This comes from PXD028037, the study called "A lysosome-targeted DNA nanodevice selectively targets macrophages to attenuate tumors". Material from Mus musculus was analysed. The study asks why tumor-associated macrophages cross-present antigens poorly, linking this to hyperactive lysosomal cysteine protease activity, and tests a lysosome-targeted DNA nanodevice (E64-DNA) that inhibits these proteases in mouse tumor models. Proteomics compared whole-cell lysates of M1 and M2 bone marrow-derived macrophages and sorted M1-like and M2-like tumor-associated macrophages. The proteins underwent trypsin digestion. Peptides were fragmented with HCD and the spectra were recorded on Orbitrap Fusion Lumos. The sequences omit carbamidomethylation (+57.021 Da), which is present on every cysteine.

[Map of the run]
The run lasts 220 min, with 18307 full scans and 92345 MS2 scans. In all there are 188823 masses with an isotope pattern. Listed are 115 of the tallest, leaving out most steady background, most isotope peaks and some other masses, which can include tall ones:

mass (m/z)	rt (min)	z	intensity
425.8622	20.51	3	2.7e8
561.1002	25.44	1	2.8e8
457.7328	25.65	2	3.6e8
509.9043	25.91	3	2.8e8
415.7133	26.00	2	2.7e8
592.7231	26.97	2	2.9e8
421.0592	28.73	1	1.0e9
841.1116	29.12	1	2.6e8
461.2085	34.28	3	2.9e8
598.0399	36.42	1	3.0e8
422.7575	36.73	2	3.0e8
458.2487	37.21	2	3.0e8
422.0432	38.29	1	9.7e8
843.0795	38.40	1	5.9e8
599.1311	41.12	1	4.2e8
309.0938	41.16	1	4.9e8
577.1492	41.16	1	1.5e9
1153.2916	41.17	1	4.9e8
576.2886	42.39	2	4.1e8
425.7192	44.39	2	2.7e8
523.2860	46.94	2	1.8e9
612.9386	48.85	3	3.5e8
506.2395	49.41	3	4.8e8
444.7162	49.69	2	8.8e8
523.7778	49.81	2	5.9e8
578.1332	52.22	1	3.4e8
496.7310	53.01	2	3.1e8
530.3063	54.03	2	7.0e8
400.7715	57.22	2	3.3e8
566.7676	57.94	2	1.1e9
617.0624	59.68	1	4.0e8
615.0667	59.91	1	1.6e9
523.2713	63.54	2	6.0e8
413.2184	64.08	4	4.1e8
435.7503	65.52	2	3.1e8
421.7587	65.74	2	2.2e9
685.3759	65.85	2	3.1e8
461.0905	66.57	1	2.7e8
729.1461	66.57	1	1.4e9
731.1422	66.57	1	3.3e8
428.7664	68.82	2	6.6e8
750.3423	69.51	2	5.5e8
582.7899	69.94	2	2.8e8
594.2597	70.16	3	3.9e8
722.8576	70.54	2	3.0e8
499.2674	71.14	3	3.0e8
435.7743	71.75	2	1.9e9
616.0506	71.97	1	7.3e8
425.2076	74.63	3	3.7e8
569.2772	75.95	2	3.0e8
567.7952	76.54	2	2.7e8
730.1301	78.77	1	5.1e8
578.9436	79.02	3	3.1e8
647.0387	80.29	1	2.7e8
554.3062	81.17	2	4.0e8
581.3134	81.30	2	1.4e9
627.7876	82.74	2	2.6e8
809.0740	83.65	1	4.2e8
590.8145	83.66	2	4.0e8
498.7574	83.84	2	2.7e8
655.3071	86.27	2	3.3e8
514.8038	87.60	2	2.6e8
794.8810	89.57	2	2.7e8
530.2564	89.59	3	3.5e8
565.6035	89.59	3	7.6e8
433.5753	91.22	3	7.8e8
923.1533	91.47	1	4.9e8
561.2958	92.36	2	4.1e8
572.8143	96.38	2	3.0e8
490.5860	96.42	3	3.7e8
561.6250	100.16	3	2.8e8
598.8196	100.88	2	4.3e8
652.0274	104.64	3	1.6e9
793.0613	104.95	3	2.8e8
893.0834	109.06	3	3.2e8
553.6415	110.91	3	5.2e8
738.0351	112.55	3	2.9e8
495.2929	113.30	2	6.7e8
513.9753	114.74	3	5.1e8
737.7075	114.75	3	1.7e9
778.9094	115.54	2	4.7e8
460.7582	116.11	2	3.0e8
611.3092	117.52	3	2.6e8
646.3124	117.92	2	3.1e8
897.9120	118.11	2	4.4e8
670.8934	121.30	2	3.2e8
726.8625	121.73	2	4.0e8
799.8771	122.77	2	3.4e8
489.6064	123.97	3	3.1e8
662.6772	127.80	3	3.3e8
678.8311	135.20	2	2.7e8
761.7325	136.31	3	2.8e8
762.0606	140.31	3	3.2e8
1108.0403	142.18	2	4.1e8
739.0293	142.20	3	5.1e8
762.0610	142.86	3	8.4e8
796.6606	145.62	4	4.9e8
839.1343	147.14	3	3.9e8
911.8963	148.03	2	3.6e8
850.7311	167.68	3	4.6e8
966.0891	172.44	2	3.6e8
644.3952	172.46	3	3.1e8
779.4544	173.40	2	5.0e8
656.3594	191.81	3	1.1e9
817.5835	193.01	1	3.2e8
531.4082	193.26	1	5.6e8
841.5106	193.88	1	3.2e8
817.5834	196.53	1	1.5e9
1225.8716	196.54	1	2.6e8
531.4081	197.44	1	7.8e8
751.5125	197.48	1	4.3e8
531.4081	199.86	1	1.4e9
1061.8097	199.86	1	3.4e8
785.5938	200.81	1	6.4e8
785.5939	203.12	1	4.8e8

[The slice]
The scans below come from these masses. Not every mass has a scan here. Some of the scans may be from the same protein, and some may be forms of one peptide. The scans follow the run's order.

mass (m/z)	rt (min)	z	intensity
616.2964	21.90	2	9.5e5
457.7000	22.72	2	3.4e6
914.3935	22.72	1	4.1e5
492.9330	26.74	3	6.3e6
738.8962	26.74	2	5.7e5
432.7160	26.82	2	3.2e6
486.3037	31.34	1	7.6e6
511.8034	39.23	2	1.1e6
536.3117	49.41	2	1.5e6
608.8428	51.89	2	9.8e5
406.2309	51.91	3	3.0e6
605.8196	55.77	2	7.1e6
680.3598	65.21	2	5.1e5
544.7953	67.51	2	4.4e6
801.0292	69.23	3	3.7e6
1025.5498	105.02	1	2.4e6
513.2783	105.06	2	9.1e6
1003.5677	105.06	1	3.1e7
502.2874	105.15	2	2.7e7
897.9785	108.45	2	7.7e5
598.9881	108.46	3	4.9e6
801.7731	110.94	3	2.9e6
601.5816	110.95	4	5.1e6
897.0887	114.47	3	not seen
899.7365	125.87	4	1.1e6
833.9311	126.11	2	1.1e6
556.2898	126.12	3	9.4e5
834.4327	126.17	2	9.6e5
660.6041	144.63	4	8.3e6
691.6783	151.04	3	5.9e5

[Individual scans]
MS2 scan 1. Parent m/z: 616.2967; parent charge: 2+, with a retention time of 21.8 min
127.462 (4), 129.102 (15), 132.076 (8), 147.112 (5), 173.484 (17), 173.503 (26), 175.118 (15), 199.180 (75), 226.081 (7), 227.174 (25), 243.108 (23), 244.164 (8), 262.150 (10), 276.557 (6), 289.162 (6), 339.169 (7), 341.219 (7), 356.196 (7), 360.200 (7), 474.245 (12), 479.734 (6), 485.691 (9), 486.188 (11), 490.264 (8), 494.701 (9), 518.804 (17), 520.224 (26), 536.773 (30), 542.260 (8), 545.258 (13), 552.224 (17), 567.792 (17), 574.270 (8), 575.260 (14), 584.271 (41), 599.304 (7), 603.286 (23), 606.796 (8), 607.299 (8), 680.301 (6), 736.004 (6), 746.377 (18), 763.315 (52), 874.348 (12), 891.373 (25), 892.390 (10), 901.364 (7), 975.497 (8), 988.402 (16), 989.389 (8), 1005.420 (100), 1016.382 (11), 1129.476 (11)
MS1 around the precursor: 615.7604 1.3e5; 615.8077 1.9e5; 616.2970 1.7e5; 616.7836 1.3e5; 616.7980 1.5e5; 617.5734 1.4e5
Explained peaks:
175.118 → y1 +R
289.162 → y2 +N
360.200 → y3 +A
474.245 → y4 +N
603.286 → y5 +E
763.315 → y6 +C
891.373 → y7 +Q
1005.420 → y8 +N
227.174 → b2 +II
341.219 → b3 +N
874.348 → y7-NH3
988.402 → y8-NH3
494.701 → y8-NH3 2+
199.180 → a2
607.299 → prec-H2O 2+
243.108 → int NQ
356.196 → int INQ
Candidate: IINQCENANR [0.99]

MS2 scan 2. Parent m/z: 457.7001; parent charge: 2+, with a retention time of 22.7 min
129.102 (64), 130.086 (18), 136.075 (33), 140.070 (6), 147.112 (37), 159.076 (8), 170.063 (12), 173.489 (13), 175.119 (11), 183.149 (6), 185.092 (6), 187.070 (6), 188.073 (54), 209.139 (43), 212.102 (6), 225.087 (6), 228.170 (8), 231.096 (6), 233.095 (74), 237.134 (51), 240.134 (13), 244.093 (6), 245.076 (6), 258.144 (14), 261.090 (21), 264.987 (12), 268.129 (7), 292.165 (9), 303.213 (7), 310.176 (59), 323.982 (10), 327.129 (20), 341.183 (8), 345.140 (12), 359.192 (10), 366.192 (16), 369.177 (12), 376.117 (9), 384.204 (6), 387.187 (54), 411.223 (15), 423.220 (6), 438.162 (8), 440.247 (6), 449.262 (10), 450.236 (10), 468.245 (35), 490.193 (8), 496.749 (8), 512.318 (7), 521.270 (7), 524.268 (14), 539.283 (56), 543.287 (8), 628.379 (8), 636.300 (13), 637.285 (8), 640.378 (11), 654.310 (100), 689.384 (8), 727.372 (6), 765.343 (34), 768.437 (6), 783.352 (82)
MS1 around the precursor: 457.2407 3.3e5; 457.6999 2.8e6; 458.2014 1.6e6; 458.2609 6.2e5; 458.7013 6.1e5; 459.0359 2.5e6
Explained peaks:
147.112 → y1 +K
310.176 → y2 +Y
411.223 → y3 +T
468.245 → y4 +G
539.283 → y5 +A
654.310 → y6 +D
783.352 → y7 +E
261.090 → b2 +ME
376.117 → b3 +D
129.102 → y1-H2O
130.086 → y1-NH3
292.165 → y2-H2O
450.236 → y4-H2O
521.270 → y5-H2O
636.300 → y6-H2O
637.285 → y6-NH3
765.343 → y7-H2O
233.095 → a2
159.076 → int GT
187.070 → int DA
244.093 → int DAG
245.076 → int ED
345.140 → int DAGT
136.075 → immonium Y
Candidate: MEDAGTYK [0.99]

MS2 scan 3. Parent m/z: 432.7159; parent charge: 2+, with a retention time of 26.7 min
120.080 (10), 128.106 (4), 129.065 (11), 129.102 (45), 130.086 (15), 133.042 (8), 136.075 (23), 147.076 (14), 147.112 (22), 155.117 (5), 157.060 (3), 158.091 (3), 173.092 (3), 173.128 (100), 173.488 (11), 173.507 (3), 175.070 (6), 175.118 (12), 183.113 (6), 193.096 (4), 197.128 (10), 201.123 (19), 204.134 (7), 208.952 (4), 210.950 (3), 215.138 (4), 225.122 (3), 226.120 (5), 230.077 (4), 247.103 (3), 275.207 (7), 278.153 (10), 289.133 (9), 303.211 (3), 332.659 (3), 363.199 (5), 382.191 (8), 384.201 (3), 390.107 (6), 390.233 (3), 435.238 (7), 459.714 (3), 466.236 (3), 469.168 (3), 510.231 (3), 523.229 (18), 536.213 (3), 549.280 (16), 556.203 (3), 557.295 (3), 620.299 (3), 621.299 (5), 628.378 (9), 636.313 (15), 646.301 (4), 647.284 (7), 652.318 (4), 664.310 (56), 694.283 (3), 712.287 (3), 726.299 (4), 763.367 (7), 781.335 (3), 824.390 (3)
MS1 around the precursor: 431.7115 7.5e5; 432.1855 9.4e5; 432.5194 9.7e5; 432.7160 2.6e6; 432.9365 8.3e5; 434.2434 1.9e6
Explained peaks:
147.112 → y1 +K
275.207 → y2 +K
435.238 → y3 +C
549.280 → y4 +N
664.310 → y5 +D
332.659 → y5 2+
763.367 → y6 +V
382.191 → y6 2+
201.123 → b2 +TV
129.102 → y1-H2O
130.086 → y1-NH3
646.301 → y5-H2O
647.284 → y5-NH3
183.113 → b2-H2O
173.128 → a2
230.077 → int DN
289.133 → int CK
390.107 → int DNC
133.042 → immonium C(cam)
Candidate: TVDNCKK [0.99]

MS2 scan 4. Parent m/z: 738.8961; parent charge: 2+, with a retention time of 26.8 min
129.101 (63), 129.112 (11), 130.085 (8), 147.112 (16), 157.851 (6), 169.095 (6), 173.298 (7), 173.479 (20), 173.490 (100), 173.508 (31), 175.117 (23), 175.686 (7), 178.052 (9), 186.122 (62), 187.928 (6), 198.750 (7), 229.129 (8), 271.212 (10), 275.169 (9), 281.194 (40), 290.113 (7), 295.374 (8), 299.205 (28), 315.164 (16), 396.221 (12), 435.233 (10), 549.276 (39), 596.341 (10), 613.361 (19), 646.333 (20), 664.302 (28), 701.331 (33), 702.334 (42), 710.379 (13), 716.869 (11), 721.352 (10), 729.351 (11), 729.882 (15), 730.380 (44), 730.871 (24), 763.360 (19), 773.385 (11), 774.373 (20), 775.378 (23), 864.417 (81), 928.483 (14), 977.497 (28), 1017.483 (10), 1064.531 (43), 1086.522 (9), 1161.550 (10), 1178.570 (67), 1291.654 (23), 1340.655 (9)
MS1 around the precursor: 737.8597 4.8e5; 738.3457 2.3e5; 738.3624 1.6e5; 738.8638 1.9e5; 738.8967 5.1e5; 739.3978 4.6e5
Against scan 3, the neutral mass is about 612.36 Da heavier. The peaks in common include that scan's y1, y3, y4 and y5.
Explained peaks:
147.112 → y1 +K
435.233 → y3 +CK
549.276 → y4 +N
664.302 → y5 +D
864.417 → y7 +TV
977.497 → y8 +I
1064.531 → y9 +S
1178.570 → y10 +N
1291.654 → y11 +I
646.333 → y11 2+
710.379 → y12 2+ +K
186.122 → b2 +GK
299.205 → b3 +I
613.361 → b6 +NSI
129.101 → y1-H2O
130.085 → y1-NH3
1161.550 → y10-NH3
169.095 → b2-NH3
281.194 → b3-H2O
396.221 → b4-NH3
596.341 → b6-NH3
271.212 → a3
729.882 → prec-H2O 2+
730.380 → prec-NH3 2+
315.164 → int INS
Candidate: GKINSITVDNCKK [0.99]

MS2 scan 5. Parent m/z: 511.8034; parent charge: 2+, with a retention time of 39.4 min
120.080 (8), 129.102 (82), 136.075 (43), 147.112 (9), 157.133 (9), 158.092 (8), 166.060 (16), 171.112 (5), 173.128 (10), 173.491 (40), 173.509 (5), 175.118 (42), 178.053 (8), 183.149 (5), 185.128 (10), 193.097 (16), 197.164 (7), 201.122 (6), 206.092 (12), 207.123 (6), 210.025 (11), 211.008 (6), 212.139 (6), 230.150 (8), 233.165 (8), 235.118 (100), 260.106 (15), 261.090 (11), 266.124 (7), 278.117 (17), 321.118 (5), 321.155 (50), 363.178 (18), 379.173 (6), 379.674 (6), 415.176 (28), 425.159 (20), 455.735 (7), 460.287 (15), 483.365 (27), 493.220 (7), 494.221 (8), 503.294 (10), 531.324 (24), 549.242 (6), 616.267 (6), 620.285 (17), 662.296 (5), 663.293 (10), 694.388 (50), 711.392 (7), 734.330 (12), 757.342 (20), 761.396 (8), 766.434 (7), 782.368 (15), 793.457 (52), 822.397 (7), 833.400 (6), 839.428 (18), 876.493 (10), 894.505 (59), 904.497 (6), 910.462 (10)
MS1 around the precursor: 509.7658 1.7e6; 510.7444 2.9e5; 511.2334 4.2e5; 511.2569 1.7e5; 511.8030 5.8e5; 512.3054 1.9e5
Explained peaks:
175.118 → y1 +R
460.287 → y4 +VVS
531.324 → y5 +A
694.388 → y6 +Y
793.457 → y7 +V
894.505 → y8 +T
230.150 → b2 +KT
158.092 → y1-NH3
876.493 → y8-H2O
212.139 → b2-H2O
503.294 → prec-NH3 2+
136.075 → immonium Y
Candidate: KTVYAVVSR [0.99]

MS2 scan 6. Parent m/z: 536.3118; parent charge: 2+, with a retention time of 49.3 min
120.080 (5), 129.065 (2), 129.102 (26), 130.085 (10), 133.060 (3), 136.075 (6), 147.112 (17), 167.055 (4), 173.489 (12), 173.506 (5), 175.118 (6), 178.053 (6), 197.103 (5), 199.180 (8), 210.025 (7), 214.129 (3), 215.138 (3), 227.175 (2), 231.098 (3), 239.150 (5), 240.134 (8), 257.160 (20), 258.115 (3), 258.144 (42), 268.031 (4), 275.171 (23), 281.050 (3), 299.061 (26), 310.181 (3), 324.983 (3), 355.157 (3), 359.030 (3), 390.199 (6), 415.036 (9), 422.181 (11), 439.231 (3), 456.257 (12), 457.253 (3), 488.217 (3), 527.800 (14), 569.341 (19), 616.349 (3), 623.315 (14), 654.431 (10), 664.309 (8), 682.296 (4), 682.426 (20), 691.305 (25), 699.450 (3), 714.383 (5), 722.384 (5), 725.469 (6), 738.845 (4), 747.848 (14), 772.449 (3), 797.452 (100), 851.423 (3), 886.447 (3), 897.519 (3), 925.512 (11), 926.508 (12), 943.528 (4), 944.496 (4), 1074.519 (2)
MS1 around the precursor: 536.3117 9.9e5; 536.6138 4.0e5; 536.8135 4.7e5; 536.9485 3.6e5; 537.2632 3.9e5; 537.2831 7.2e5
Explained peaks:
147.112 → y1 +K
275.171 → y2 +Q
390.199 → y3 +D
214.129 → b2 +GR
456.257 → b4 +IE
569.341 → b5 +I
682.426 → b6 +I
797.452 → b7 +D
925.512 → b8 +Q
129.102 → y1-H2O
130.085 → y1-NH3
257.160 → y2-H2O
258.144 → y2-NH3
197.103 → b2-NH3
439.231 → b4-NH3
654.431 → a6
897.519 → a8
527.800 → prec-NH3 2+
199.180 → int II-CO
227.175 → int II
926.508 → b8 M+1
Candidate: GRIEIIDQK [0.99]
Likely interfering peptide: KKELEEEVSNFQK/3 at m/z 536.61, with y5 623.315, y6 722.384, y7 851.423, b7 886.447

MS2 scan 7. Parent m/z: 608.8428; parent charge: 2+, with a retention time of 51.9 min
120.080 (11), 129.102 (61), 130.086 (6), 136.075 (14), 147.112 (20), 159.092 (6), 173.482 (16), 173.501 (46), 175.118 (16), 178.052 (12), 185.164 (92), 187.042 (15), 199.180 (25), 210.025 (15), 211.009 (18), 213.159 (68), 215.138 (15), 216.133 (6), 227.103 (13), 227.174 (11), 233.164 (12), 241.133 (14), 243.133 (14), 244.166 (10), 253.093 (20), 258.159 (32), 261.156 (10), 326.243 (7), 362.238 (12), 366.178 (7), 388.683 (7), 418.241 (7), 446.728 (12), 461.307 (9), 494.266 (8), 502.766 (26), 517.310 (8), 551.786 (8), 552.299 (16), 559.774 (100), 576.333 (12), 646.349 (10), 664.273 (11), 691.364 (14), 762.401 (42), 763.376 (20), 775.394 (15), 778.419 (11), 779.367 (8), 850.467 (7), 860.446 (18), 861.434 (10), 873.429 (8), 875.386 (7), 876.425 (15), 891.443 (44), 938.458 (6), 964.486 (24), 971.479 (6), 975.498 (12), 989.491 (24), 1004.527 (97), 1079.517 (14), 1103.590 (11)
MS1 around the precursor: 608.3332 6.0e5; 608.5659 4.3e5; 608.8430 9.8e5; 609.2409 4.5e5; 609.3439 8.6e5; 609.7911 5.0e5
Explained peaks:
147.112 → y1 +K
362.238 → y3 +SK
461.307 → y4 +V
576.333 → y5 +D
691.364 → y6 +D
762.401 → y7 +A
891.443 → y8 +E
1004.527 → y9 +L
502.766 → y9 2+
1103.590 → y10 +V
552.299 → y10 2+
213.159 → b2 +IV
326.243 → b3 +L
129.102 → y1-H2O
130.086 → y1-NH3
873.429 → y8-H2O
185.164 → a2
Candidate: IVLEADDVSKK [0.99]

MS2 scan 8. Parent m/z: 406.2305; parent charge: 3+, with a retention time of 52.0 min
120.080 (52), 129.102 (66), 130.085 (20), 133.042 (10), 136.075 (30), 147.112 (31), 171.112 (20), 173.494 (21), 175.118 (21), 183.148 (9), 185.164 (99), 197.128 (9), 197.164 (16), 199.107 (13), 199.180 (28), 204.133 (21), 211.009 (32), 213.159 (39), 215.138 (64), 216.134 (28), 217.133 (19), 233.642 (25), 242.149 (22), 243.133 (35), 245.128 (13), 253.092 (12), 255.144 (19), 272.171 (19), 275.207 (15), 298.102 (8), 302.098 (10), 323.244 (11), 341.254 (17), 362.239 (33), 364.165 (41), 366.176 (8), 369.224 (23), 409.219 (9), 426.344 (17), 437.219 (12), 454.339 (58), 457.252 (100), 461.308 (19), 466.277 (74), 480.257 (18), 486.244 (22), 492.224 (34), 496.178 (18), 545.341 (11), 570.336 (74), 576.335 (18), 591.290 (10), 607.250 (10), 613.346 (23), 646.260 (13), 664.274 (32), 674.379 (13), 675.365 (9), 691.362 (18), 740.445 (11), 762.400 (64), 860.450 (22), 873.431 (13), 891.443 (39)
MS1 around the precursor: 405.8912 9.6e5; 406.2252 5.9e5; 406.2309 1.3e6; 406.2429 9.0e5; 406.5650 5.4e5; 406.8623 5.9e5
Same neutral mass as scan 7, at another charge and at about the same time. The peaks in common include that scan's b2, y1, y3, y4, y5, y6, y7 and y8.
Explained peaks:
147.112 → y1 +K
275.207 → y2 +K
362.239 → y3 +S
461.308 → y4 +V
576.335 → y5 +D
691.362 → y6 +D
762.400 → y7 +A
891.443 → y8 +E
213.159 → b2 +IV
129.102 → y1-H2O
130.085 → y1-NH3
873.431 → y8-H2O
437.219 → y8-H2O 2+
185.164 → a2
302.098 → int ADD
Candidate: IVLEADDVSKK [0.99]

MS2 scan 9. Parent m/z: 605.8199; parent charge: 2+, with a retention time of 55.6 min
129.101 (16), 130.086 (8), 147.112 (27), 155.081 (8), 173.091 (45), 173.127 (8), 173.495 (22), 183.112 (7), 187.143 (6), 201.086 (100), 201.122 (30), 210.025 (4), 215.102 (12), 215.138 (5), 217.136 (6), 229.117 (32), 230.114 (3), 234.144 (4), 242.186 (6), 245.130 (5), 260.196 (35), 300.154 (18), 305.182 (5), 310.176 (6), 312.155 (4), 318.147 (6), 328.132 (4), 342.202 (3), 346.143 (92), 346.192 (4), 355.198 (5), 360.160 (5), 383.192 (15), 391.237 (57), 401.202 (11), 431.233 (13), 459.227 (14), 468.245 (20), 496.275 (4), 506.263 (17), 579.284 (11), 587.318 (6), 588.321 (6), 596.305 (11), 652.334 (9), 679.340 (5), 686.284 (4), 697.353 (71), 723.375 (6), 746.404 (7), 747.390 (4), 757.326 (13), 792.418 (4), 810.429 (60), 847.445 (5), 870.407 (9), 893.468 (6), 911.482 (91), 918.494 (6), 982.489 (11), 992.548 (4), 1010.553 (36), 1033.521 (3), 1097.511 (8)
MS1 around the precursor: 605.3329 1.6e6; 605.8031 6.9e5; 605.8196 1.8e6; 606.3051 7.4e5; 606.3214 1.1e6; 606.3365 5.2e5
Explained peaks:
147.112 → y1 +K
310.176 → y2 +Y
468.245 → y4 +GT
596.305 → y5 +Q
697.353 → y6 +T
810.429 → y7 +I
911.482 → y8 +T
1010.553 → y9 +V
201.086 → b2 +AE
300.154 → b3 +V
401.202 → b4 +T
129.101 → y1-H2O
130.086 → y1-NH3
579.284 → y5-NH3
679.340 → y6-H2O
792.418 → y7-H2O
893.468 → y8-H2O
992.548 → y9-H2O
383.192 → b4-H2O
496.275 → b5-H2O
173.091 → a2
173.127 → int VT-CO
183.112 → int VT-H2O
187.143 → int TI-CO
201.122 → int VT
215.138 → int TI
229.117 → int EV
230.114 → int TQ
Candidate: AEVTITQGTYK [0.99]

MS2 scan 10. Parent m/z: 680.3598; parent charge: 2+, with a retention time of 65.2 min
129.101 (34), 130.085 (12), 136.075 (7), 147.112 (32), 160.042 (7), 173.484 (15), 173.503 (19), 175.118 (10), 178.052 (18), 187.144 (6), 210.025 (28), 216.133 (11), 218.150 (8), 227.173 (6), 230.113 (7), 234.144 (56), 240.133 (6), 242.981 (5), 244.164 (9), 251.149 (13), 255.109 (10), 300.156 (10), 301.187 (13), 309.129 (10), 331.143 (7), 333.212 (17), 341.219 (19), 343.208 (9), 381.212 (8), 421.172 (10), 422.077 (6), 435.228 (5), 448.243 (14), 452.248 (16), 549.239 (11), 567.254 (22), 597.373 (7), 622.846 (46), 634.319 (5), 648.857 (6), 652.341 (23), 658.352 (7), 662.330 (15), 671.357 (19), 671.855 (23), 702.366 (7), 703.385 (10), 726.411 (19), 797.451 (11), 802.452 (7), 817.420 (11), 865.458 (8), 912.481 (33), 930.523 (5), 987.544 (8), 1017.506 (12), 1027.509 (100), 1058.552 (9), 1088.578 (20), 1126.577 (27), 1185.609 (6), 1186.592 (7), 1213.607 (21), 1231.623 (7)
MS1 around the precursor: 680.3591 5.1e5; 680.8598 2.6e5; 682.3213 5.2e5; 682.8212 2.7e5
Explained peaks:
147.112 → y1 +K
234.144 → y2 +S
333.212 → y3 +V
448.243 → y4 +D
1088.578 → y10
622.846 → y11 2+ +R
597.373 → b5
726.411 → b6 +E
797.451 → b7 +A
912.481 → b8 +D
1027.509 → b9 +D
1126.577 → b10 +V
1213.607 → b11 +S
129.101 → y1-H2O
130.085 → y1-NH3
216.133 → y2-H2O
255.109 → b2-NH3
1185.609 → a11
671.357 → prec-H2O 2+
671.855 → prec-NH3 2+
Candidate: DRIVLEADDVSK [0.99]

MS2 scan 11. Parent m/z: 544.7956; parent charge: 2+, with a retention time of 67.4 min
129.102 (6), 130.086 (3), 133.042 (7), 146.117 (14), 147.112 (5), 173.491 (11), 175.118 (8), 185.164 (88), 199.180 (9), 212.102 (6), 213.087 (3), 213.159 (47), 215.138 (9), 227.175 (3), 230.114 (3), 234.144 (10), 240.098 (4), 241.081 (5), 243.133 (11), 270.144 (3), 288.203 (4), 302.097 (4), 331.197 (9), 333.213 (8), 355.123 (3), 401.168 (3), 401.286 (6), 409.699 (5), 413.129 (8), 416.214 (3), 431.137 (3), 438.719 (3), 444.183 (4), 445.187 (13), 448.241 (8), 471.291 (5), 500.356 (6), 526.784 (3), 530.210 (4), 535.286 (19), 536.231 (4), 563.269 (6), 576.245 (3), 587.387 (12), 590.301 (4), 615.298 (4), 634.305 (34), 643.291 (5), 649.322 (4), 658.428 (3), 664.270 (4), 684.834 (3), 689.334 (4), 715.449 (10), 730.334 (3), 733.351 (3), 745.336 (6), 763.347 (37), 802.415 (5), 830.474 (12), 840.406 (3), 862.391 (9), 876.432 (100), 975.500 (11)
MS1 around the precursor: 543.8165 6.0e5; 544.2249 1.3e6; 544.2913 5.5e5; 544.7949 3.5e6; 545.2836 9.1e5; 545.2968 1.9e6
Against scan 8, this peptide measures about 128.09 Da lighter. Shared peaks include that scan's b2 and y1. Moved by the same mass: scan 8's y3 to 234.144 (y2 here), y4 to 333.213 (y3 here), y5 to 448.241 (y4 here), y6 to 563.269 (y5 here), y7 to 634.305 (y6 here).
Explained peaks:
147.112 → y1 +K
234.144 → y2 +S
333.213 → y3 +V
448.241 → y4 +D
563.269 → y5 +D
634.305 → y6 +A
763.347 → y7 +E
876.432 → y8 +L
438.719 → y8 2+
975.500 → y9 +V
213.159 → b2 +IV
129.102 → y1-H2O
130.086 → y1-NH3
745.336 → y7-H2O
185.164 → a2
215.138 → int LE-CO
243.133 → int LE
302.097 → int ADD
401.168 → int ADDV
Candidate: IVLEADDVSK [0.99]

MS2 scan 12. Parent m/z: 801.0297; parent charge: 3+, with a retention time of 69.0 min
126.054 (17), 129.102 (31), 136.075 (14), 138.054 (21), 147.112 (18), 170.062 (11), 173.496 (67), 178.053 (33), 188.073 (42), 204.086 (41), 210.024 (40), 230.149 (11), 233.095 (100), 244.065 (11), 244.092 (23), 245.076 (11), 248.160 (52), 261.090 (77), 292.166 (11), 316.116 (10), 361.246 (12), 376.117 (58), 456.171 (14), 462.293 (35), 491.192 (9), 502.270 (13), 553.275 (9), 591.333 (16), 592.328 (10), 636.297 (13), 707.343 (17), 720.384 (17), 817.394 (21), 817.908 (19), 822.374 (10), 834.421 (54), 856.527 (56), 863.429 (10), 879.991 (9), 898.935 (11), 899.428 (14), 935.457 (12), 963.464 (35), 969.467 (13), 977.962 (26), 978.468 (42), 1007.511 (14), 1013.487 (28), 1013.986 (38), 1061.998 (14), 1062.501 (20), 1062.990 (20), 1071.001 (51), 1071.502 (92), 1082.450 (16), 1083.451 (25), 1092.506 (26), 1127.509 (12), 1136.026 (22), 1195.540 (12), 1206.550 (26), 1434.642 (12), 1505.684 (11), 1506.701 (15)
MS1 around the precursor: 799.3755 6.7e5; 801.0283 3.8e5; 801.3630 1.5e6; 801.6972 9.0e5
Compared with scan 2, the neutral mass is about 1486.68 Da heavier. The peaks in common include that scan's b2, b3 and y1.
Explained peaks:
147.112 → y1 +K
248.160 → y2 +T
361.246 → y3 +I
462.293 → y4 +T
591.333 → y5 +E
720.384 → y6 +E
834.421 → y7 +N
963.464 → y8 +E
1092.506 → y9 +E
1206.550 → y10 +N
1434.642 → y12 +DI
1505.684 → y13 +A
817.394 → y14 2+ +K
898.935 → y15 2+ +Y
977.962 → y17 2+ +GT
1013.487 → y18 2+ +A
1071.001 → y19 2+ +D
261.090 → b2 +ME
376.117 → b3 +D
1082.450 → b10
1195.540 → b11 +I
129.102 → y1-H2O
230.149 → y2-H2O
969.467 → y17-NH3 2+
1061.998 → y19-H2O 2+
1062.501 → y19-NH3 2+
233.095 → a2
244.092 → int NE
245.076 → int ED
292.166 → int YK
316.116 → int EDA
136.075 → immonium Y
978.468 → y17 2+ M+1
1013.986 → y18 2+ M+1
1071.502 → y19 2+ M+1
Candidate: MEDAGTYKADINEENEETITK [0.99]

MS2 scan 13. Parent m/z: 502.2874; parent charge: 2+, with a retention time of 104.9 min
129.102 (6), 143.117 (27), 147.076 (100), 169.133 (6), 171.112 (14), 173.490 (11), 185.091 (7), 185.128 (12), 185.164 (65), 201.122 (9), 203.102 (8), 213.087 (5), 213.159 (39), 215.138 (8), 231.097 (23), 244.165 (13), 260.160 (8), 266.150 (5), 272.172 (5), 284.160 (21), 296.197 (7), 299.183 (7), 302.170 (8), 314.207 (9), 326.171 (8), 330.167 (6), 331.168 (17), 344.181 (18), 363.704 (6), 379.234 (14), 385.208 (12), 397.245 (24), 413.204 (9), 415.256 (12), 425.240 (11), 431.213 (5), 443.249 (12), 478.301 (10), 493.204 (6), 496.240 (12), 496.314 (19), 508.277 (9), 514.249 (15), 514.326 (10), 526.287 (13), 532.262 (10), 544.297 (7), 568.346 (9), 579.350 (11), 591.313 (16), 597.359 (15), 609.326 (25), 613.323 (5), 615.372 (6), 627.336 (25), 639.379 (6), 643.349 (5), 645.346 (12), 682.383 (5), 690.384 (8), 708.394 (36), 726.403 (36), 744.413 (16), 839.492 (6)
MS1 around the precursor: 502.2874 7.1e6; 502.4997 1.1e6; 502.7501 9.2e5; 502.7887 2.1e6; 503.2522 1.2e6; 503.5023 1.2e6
Explained peaks:
147.076 → y2 +AG
260.160 → y3 +I
213.159 → b2 +LV
314.207 → b3 +T
415.256 → b4 +T
514.326 → b5 +V
615.372 → b6 +T
744.413 → b7 +E
296.197 → b3-H2O
397.245 → b4-H2O
496.314 → b5-H2O
597.359 → b6-H2O
726.403 → b7-H2O
839.492 → b8-H2O
185.164 → a2
284.160 → int VTT-H2O
302.170 → int VTT
326.171 → int TEI-H2O
330.167 → int VTE
344.181 → int TEI
431.213 → int TVTE
443.249 → int VTEI
Candidate: LVTTVTEIAG [0.99]

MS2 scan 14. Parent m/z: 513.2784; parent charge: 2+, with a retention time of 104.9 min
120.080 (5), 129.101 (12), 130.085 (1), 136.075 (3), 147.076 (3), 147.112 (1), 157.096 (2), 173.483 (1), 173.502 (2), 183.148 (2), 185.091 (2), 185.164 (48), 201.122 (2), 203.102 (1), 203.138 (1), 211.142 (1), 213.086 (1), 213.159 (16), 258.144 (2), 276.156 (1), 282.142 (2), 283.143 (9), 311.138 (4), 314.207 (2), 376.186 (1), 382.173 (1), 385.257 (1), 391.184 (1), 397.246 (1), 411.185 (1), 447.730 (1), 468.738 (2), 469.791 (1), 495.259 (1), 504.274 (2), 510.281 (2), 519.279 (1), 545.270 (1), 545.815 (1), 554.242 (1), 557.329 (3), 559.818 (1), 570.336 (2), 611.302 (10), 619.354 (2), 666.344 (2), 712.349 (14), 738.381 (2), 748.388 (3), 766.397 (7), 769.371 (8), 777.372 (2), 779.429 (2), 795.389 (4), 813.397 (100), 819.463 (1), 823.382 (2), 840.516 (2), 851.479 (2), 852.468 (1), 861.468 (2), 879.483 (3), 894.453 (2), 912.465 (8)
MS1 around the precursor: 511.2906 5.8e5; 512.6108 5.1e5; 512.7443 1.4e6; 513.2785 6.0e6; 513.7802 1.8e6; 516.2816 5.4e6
Compared with scan 13, this peptide measures about 21.98 Da heavier. Shared peaks include that scan's b2, b3 and y2. Moved by the same mass: that scan's b7 to 766.397.
Explained peaks:
147.076 → y2 +AG
411.185 → y4 +E(+21.98)I
611.302 → y6 +VT
712.349 → y7 +T
813.397 → y8 +T
912.465 → y9 +V
213.159 → b2 +LV
314.207 → b3 +T
766.397 → b7
879.483 → b8 +I
795.389 → y8-H2O
894.453 → y9-H2O
397.246 → b4-H2O
748.388 → b7-H2O
861.468 → b8-H2O
185.164 → a2
504.274 → prec-H2O 2+
185.091 → int TT-H2O
201.122 → int VT
203.102 → int TT
Candidate: LVTTVTEIAG, carrying a sodium ion in place of a proton (+21.982 Da) at an undetermined site [0.90]

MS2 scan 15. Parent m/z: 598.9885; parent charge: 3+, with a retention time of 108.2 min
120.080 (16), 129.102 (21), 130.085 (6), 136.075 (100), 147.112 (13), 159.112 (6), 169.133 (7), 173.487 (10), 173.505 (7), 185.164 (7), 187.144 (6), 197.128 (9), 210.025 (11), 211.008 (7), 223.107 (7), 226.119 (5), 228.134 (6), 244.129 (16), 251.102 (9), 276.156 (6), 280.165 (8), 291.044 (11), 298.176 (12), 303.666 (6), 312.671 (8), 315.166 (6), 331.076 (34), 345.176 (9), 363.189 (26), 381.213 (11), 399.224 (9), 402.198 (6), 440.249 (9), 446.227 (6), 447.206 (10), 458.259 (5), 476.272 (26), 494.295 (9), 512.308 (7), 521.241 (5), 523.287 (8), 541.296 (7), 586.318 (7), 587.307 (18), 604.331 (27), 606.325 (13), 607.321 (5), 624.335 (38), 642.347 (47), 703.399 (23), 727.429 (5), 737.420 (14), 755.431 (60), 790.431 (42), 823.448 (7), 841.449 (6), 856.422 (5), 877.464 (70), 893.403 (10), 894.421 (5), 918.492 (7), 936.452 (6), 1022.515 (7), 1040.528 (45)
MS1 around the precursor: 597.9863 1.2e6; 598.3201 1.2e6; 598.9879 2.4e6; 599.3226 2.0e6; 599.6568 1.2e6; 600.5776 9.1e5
Explained peaks:
147.112 → y1 +K
276.156 → y2 +E
363.189 → y3 +S
476.272 → y4 +L
604.331 → y5 +Q
703.399 → y6 +V
790.431 → y7 +S
877.464 → y8 +S
1040.528 → y9 +Y
244.129 → b2 +KD
440.249 → b4 +PV
541.296 → b5 +T
642.347 → b6 +T
755.431 → b7 +I
918.492 → b8 +Y
129.102 → y1-H2O
130.085 → y1-NH3
345.176 → y3-H2O
458.259 → y4-H2O
586.318 → y5-H2O
587.307 → y5-NH3
1022.515 → y9-H2O
226.119 → b2-H2O
523.287 → b5-H2O
624.335 → b6-H2O
312.671 → b6-H2O 2+
737.420 → b7-H2O
169.133 → int PV-CO
197.128 → int PV
223.107 → int YS-CO
228.134 → int VQ
251.102 → int YS
280.165 → int PVT-H2O
298.176 → int PVT
315.166 → int SVQ
399.224 → int PVTT
402.198 → int SSVQ
512.308 → int PVTTI
136.075 → immonium Y
Candidate: KDPVTTIYSSVQLSEK [0.99]

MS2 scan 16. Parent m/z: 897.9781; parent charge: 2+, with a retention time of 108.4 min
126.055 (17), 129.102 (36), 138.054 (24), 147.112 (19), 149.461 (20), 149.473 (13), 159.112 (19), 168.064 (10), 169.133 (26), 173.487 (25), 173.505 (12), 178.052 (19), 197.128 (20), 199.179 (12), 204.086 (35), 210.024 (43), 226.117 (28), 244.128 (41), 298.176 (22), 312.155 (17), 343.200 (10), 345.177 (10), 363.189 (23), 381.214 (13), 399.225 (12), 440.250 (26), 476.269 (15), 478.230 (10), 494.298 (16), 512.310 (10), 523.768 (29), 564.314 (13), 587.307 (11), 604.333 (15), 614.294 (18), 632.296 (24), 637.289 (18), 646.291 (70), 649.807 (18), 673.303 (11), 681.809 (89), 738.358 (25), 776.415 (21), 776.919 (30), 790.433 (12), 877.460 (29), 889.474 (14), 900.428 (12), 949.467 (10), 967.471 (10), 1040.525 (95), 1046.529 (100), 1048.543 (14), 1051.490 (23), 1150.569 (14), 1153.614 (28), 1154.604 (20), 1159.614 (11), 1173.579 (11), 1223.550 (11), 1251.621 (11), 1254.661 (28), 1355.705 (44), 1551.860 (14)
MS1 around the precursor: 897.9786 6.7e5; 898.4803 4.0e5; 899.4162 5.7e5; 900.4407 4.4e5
The same neutral mass as scan 15, at another charge and at about the same time. The peaks in common include scan 15's b4, y1, y3, y4, y5, y7, y8 and y9.
Explained peaks:
147.112 → y1 +K
363.189 → y3 +SE
476.269 → y4 +L
604.333 → y5 +Q
790.433 → y7 +SV
877.460 → y8 +S
1040.525 → y9 +Y
1153.614 → y10 +I
1254.661 → y11 +T
1355.705 → y12 +T
776.415 → y14 2+ +PV
244.128 → b2 +KD
440.250 → b4 +PV
129.102 → y1-H2O
345.177 → y3-H2O
587.307 → y5-NH3
226.117 → b2-H2O
889.474 → prec-NH3 2+
298.176 → int PVT
312.155 → int DPV
399.225 → int PVTT
512.310 → int PVTTI
776.919 → y14 2+ M+1
Candidate: KDPVTTIYSSVQLSEK [0.99]

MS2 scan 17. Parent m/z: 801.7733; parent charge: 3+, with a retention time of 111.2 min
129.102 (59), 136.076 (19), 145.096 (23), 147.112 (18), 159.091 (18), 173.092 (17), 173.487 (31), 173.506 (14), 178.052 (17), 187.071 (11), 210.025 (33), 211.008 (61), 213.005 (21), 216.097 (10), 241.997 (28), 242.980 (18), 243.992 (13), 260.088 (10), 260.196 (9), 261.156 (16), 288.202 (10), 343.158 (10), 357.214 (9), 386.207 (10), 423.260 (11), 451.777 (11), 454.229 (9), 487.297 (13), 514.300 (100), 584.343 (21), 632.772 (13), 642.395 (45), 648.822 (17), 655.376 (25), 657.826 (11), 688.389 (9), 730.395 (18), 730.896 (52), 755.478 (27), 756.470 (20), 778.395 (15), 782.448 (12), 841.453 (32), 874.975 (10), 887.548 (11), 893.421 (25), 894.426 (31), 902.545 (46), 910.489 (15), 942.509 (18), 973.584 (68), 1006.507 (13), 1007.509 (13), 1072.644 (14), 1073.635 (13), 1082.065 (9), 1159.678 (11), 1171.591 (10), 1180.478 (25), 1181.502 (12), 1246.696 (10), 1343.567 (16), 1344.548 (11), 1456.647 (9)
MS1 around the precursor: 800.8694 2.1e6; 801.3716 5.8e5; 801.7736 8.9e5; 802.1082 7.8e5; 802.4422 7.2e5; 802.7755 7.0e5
Explained peaks:
147.112 → y1 +K
261.156 → y2 +N
514.300 → y5 +PGV
642.395 → y6 +K
755.478 → y7 +I
902.545 → y8 +F
451.777 → y8 2+
973.584 → y9 +A
487.297 → y9 2+
1072.644 → y10 +V
1159.678 → y11 +S
1246.696 → y12 +S
874.975 → y16 2+
910.489 → y17 2+ +A
357.214 → b3 +KID
584.343 → b5 +NI
655.376 → b6 +A
841.453 → b7 +W
942.509 → b8 +T
129.102 → y1-H2O
454.229 → b4-NH3
657.826 → b12-NH3 2+
216.097 → int SQ
343.158 → int IDN
159.091 → immonium W
Candidate: KIDNIAWTSQSSVAFIKPGVNK [0.99]

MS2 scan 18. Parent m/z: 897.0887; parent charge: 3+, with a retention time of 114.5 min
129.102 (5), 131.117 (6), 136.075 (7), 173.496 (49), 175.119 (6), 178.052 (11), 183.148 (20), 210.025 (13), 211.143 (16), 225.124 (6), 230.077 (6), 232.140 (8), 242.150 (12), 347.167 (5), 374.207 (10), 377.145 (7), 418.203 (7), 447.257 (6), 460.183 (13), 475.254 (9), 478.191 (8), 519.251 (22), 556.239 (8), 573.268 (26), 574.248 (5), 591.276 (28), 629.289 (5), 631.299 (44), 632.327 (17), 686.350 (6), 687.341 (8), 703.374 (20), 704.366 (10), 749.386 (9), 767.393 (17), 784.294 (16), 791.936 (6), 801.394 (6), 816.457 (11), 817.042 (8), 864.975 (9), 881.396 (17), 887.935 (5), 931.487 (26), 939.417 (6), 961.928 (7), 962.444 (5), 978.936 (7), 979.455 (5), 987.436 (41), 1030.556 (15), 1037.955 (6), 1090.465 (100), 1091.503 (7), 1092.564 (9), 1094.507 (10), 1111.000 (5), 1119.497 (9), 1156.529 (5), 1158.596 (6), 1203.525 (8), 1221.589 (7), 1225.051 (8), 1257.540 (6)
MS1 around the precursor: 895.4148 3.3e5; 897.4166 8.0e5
Explained peaks:
175.119 → y1 +R
631.299 → y5
1257.540 → y10
881.396 → y15 2+
987.436 → y17 2+ +PN(+0.98)
1037.955 → y18 2+ +T
1119.497 → y19 2+ +Y
242.150 → b2 +LQ
978.936 → y17-NH3 2+
225.124 → b2-NH3
230.077 → int N(+0.98)GG
374.207 → int PIY
475.254 → int PIYT
687.341 → int PIYTPN(+0.98)
136.075 → immonium Y
Candidate: LQPIYTPN(+0.98)GGINYTDCHIPNNMR [0.85]

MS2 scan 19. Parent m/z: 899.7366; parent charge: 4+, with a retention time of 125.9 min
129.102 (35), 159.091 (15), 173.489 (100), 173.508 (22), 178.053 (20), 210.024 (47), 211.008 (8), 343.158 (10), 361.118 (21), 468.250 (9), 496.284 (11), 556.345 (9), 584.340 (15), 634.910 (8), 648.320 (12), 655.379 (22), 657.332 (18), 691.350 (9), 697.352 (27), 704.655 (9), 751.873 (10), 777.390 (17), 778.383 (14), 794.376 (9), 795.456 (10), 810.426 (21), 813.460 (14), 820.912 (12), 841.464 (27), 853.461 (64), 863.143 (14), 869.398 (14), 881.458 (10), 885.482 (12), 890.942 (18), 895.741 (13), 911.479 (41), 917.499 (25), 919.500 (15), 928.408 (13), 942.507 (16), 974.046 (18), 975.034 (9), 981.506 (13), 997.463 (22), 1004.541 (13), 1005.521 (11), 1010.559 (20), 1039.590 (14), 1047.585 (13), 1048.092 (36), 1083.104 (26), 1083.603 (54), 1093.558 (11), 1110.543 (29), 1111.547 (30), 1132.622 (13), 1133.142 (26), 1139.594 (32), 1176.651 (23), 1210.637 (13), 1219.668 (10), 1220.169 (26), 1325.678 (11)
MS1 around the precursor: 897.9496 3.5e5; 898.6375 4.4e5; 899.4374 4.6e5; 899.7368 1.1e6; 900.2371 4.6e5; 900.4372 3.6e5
Explained peaks:
468.250 → y4
697.352 → y6 +TQ
810.426 → y7 +I
911.479 → y8 +T
1010.559 → y9 +V
1139.594 → y10 +E
1210.637 → y11 +A
853.461 → y16 2+
917.499 → y17 2+ +K
974.046 → y18 2+ +I
1047.585 → y19 2+ +F
1083.104 → y20 2+ +A
1132.622 → y21 2+ +V
1219.668 → y23 2+ +SS
813.460 → y23 3+
1004.541 → y28 3+
584.340 → b5
655.379 → b6 +A
841.464 → b7 +W
942.507 → b8 +T
881.458 → b16 2+
129.102 → y1-H2O
657.332 → b12-H2O 2+
1220.169 → b23-NH3 2+
556.345 → a5
159.091 → immonium W
1048.092 → y19 2+ M+1
1083.603 → y20 2+ M+1
Candidate: KIDNIAWTSQSSVAFIKPGVNKAEVTITQGTYK via the M+1 peak [0.99]

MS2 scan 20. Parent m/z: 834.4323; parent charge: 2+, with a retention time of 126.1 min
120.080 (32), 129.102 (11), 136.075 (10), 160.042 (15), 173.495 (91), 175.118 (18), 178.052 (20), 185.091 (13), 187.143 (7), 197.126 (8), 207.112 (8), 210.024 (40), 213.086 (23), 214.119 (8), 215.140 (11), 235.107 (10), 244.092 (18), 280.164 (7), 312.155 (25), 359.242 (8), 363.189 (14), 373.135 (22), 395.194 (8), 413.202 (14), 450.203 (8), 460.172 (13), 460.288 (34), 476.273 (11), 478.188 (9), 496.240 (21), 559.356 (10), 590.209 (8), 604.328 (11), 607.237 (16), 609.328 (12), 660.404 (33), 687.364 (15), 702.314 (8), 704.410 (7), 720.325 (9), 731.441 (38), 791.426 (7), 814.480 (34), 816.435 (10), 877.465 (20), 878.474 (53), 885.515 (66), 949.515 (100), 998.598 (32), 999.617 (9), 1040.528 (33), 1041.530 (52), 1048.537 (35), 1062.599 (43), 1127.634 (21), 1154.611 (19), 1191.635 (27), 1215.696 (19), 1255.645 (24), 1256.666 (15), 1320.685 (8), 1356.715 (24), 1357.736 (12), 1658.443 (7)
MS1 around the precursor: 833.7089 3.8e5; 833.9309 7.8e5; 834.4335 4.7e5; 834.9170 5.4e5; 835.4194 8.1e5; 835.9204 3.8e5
Explained peaks:
363.189 → y3 +SEK
476.273 → y4 +L
604.328 → y5 +Q
877.465 → y8 +SSV
1040.528 → y9 +Y
213.086 → b2 +DP
312.155 → b3 +V
413.202 → b4 +T
129.102 → y1-H2O
395.194 → b4-H2O
496.240 → b5-H2O
609.328 → b6-H2O
185.091 → a2
136.075 → immonium Y
878.474 → y8 M+1
1041.530 → y9 M+1
Candidate: DPVTTIYSSVQLSEK via the M+1 peak [0.99]

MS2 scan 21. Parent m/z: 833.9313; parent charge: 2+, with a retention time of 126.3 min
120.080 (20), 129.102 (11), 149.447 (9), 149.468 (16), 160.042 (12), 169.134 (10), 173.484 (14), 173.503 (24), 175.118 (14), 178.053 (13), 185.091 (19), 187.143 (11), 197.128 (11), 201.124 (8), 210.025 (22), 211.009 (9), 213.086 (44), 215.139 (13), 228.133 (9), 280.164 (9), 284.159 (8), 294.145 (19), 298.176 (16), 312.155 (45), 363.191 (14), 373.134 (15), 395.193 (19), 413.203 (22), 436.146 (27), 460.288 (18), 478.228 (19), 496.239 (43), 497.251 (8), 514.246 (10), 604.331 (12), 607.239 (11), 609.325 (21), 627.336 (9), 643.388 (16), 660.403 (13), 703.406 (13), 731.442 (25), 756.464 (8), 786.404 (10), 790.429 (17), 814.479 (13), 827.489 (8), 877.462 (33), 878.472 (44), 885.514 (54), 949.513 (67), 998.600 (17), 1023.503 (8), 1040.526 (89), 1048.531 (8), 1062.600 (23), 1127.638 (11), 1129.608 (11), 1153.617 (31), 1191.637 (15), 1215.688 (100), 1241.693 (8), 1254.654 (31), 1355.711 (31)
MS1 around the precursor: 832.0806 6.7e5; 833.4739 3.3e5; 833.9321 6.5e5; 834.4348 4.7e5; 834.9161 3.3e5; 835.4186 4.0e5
Relative to scan 16, the neutral mass is about 128.09 Da lighter. Recurring here: that scan's y3, y5, y7, y8, y9, y10, y11 and y12. Shifted by that mass: that scan's b4 to 312.155 (b3 here).
Explained peaks:
363.191 → y3 +SEK
604.331 → y5 +QL
703.406 → y6 +V
790.429 → y7 +S
877.462 → y8 +S
1040.526 → y9 +Y
1153.617 → y10 +I
1254.654 → y11 +T
1355.711 → y12 +T
213.086 → b2 +DP
312.155 → b3 +V
413.203 → b4 +T
514.246 → b5 +T
627.336 → b6 +I
129.102 → y1-H2O
1023.503 → y9-NH3
294.145 → b3-H2O
395.193 → b4-H2O
496.239 → b5-H2O
609.325 → b6-H2O
185.091 → a2
284.159 → a3
169.134 → int PV-CO
187.143 → int TI-CO
197.128 → int PV
201.124 → int VT
215.139 → int TI
228.133 → int VQ
280.164 → int PVT-H2O
298.176 → int PVT
Candidate: DPVTTIYSSVQLSEK [0.99]
Likely interfering peptide: FSNEEIAM(+15.99)ATVTALR/2 at m/z 834.92, with y1 175.118, y4 460.288, b5 607.239, y6 660.403, y7 731.442, y8 878.472, y9 949.513, y10 1062.600, y11 1191.637

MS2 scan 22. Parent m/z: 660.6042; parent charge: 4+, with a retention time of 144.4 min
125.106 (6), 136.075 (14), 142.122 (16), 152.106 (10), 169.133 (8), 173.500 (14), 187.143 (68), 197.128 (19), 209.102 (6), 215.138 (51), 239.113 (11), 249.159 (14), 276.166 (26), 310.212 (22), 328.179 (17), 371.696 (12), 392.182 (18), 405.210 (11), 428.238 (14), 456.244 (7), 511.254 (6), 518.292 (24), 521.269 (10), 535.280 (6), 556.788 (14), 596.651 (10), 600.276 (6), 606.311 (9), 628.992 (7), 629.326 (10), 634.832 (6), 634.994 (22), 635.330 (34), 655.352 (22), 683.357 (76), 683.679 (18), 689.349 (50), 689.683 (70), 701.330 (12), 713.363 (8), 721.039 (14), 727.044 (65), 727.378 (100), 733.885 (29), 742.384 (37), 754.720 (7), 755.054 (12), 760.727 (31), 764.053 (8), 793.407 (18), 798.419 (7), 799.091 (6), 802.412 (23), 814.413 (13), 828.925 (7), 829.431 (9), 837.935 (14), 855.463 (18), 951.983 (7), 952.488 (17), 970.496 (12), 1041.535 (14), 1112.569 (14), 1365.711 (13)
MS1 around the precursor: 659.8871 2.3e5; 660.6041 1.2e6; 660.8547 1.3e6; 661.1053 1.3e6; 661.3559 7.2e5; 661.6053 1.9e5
Explained peaks: -
Candidate: unknown

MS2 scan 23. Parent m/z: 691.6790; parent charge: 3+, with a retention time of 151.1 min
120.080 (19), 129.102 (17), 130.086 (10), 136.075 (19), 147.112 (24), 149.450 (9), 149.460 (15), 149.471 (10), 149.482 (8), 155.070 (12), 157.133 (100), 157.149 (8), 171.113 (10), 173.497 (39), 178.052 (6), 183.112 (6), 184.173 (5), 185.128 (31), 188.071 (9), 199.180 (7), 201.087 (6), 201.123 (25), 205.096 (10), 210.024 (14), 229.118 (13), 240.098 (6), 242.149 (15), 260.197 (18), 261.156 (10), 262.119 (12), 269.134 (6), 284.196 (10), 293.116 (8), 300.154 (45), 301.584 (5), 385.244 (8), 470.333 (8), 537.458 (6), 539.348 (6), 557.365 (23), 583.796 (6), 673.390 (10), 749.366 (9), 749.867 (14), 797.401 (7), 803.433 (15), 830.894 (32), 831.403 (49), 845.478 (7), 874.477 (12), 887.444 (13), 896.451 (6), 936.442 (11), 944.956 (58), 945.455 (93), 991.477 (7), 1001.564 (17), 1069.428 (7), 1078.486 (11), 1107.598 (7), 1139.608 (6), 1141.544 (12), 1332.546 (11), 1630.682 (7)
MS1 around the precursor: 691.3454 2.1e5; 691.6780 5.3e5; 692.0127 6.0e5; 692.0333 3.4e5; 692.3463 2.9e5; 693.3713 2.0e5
Explained peaks:
147.112 → y1 +K
260.197 → y2 +L
470.333 → y4 +PL
557.365 → y5 +S
803.433 → y7 +MD
874.477 → y8 +A
749.366 → y14 2+
830.894 → y15 2+ +Y
887.444 → y16 2+ +I
944.956 → y17 2+ +D
185.128 → b2 +AI
300.154 → b3 +D
129.102 → y1-H2O
130.086 → y1-NH3
539.348 → y5-H2O
936.442 → b8-H2O
157.133 → a2
201.123 → int ID-CO
229.118 → int ID
136.075 → immonium Y
749.867 → y14 2+ M+1
831.403 → y15 2+ M+1
945.455 → y17 2+ M+1
Candidate: AIDIYEQVGTSAMDSPLLK with a sodium ion in place of a proton (+21.982 Da); the site is not settled [0.90]

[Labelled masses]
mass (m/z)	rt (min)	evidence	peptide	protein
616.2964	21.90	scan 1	IINQCENANR	Heatr5a
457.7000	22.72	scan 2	MEDAGTYK	Cd84
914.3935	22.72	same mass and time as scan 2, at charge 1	MEDAGTYK	Cd84
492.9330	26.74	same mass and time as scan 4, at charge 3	GKINSITVDNCKK	Cap1
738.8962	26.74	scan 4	GKINSITVDNCKK	Cap1
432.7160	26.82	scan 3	TVDNCKK	Cap1 (or a close relative)
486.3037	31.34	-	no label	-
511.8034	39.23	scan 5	KTVYAVVSR	Cd84
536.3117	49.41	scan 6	GRIEIIDQK	Cd84
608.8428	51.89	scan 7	IVLEADDVSKK	Cd84
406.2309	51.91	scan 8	IVLEADDVSKK	Cd84
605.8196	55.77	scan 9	AEVTITQGTYK	Cd84
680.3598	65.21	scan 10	DRIVLEADDVSK	Cd84
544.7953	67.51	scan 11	IVLEADDVSK	Cd84
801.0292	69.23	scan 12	MEDAGTYKADINEENEETITK	Cd84
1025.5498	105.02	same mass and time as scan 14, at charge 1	LVTTVTEIAG and a sodium ion in place of a proton (+21.982 Da), position not fixed by the fragments	Cap1
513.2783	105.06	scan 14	LVTTVTEIAG with a sodium ion in place of a proton (+21.982 Da); the site is not settled	Cap1
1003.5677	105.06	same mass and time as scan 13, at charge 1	LVTTVTEIAG	Cap1
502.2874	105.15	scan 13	LVTTVTEIAG	Cap1
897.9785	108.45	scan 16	KDPVTTIYSSVQLSEK	a variant or close relative of Cd84
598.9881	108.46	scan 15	KDPVTTIYSSVQLSEK	a variant or close relative of Cd84
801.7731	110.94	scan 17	KIDNIAWTSQSSVAFIKPGVNK	Cd84
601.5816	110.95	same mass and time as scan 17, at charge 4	KIDNIAWTSQSSVAFIKPGVNK	Cd84
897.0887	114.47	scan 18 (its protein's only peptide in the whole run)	LQPIYTPN(+0.98)GGINYTDCHIPNNMR	Flrt2 (rests on one peptide)
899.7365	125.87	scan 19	KIDNIAWTSQSSVAFIKPGVNKAEVTITQGTYK via the M+1 peak	Cd84
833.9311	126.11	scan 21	DPVTTIYSSVQLSEK	Cd84
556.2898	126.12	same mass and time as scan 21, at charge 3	DPVTTIYSSVQLSEK	Cd84
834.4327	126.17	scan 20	DPVTTIYSSVQLSEK via the M+1 peak	Cd84
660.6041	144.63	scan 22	no label	-
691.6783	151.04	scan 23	AIDIYEQVGTSAMDSPLLK + a sodium ion in place of a proton (+21.982 Da) (site open)	Napa

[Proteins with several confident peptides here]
- Scans 2, 5, 6, 7, 8, 9, 10, 11, 12, 15, 16, 17, 19, 20 and 21: 12 peptides of SLAM family member 5 (Cd84, Q18PI6) or of its close relatives.
- Scans 3, 4, 13 and 14: 3 peptides of Adenylyl cyclase-associated protein 1 (Cap1, P40124). These scans cover residues 364-376 and 465-474 of its 474 residues. 1 of the peptides could also come from a close relative.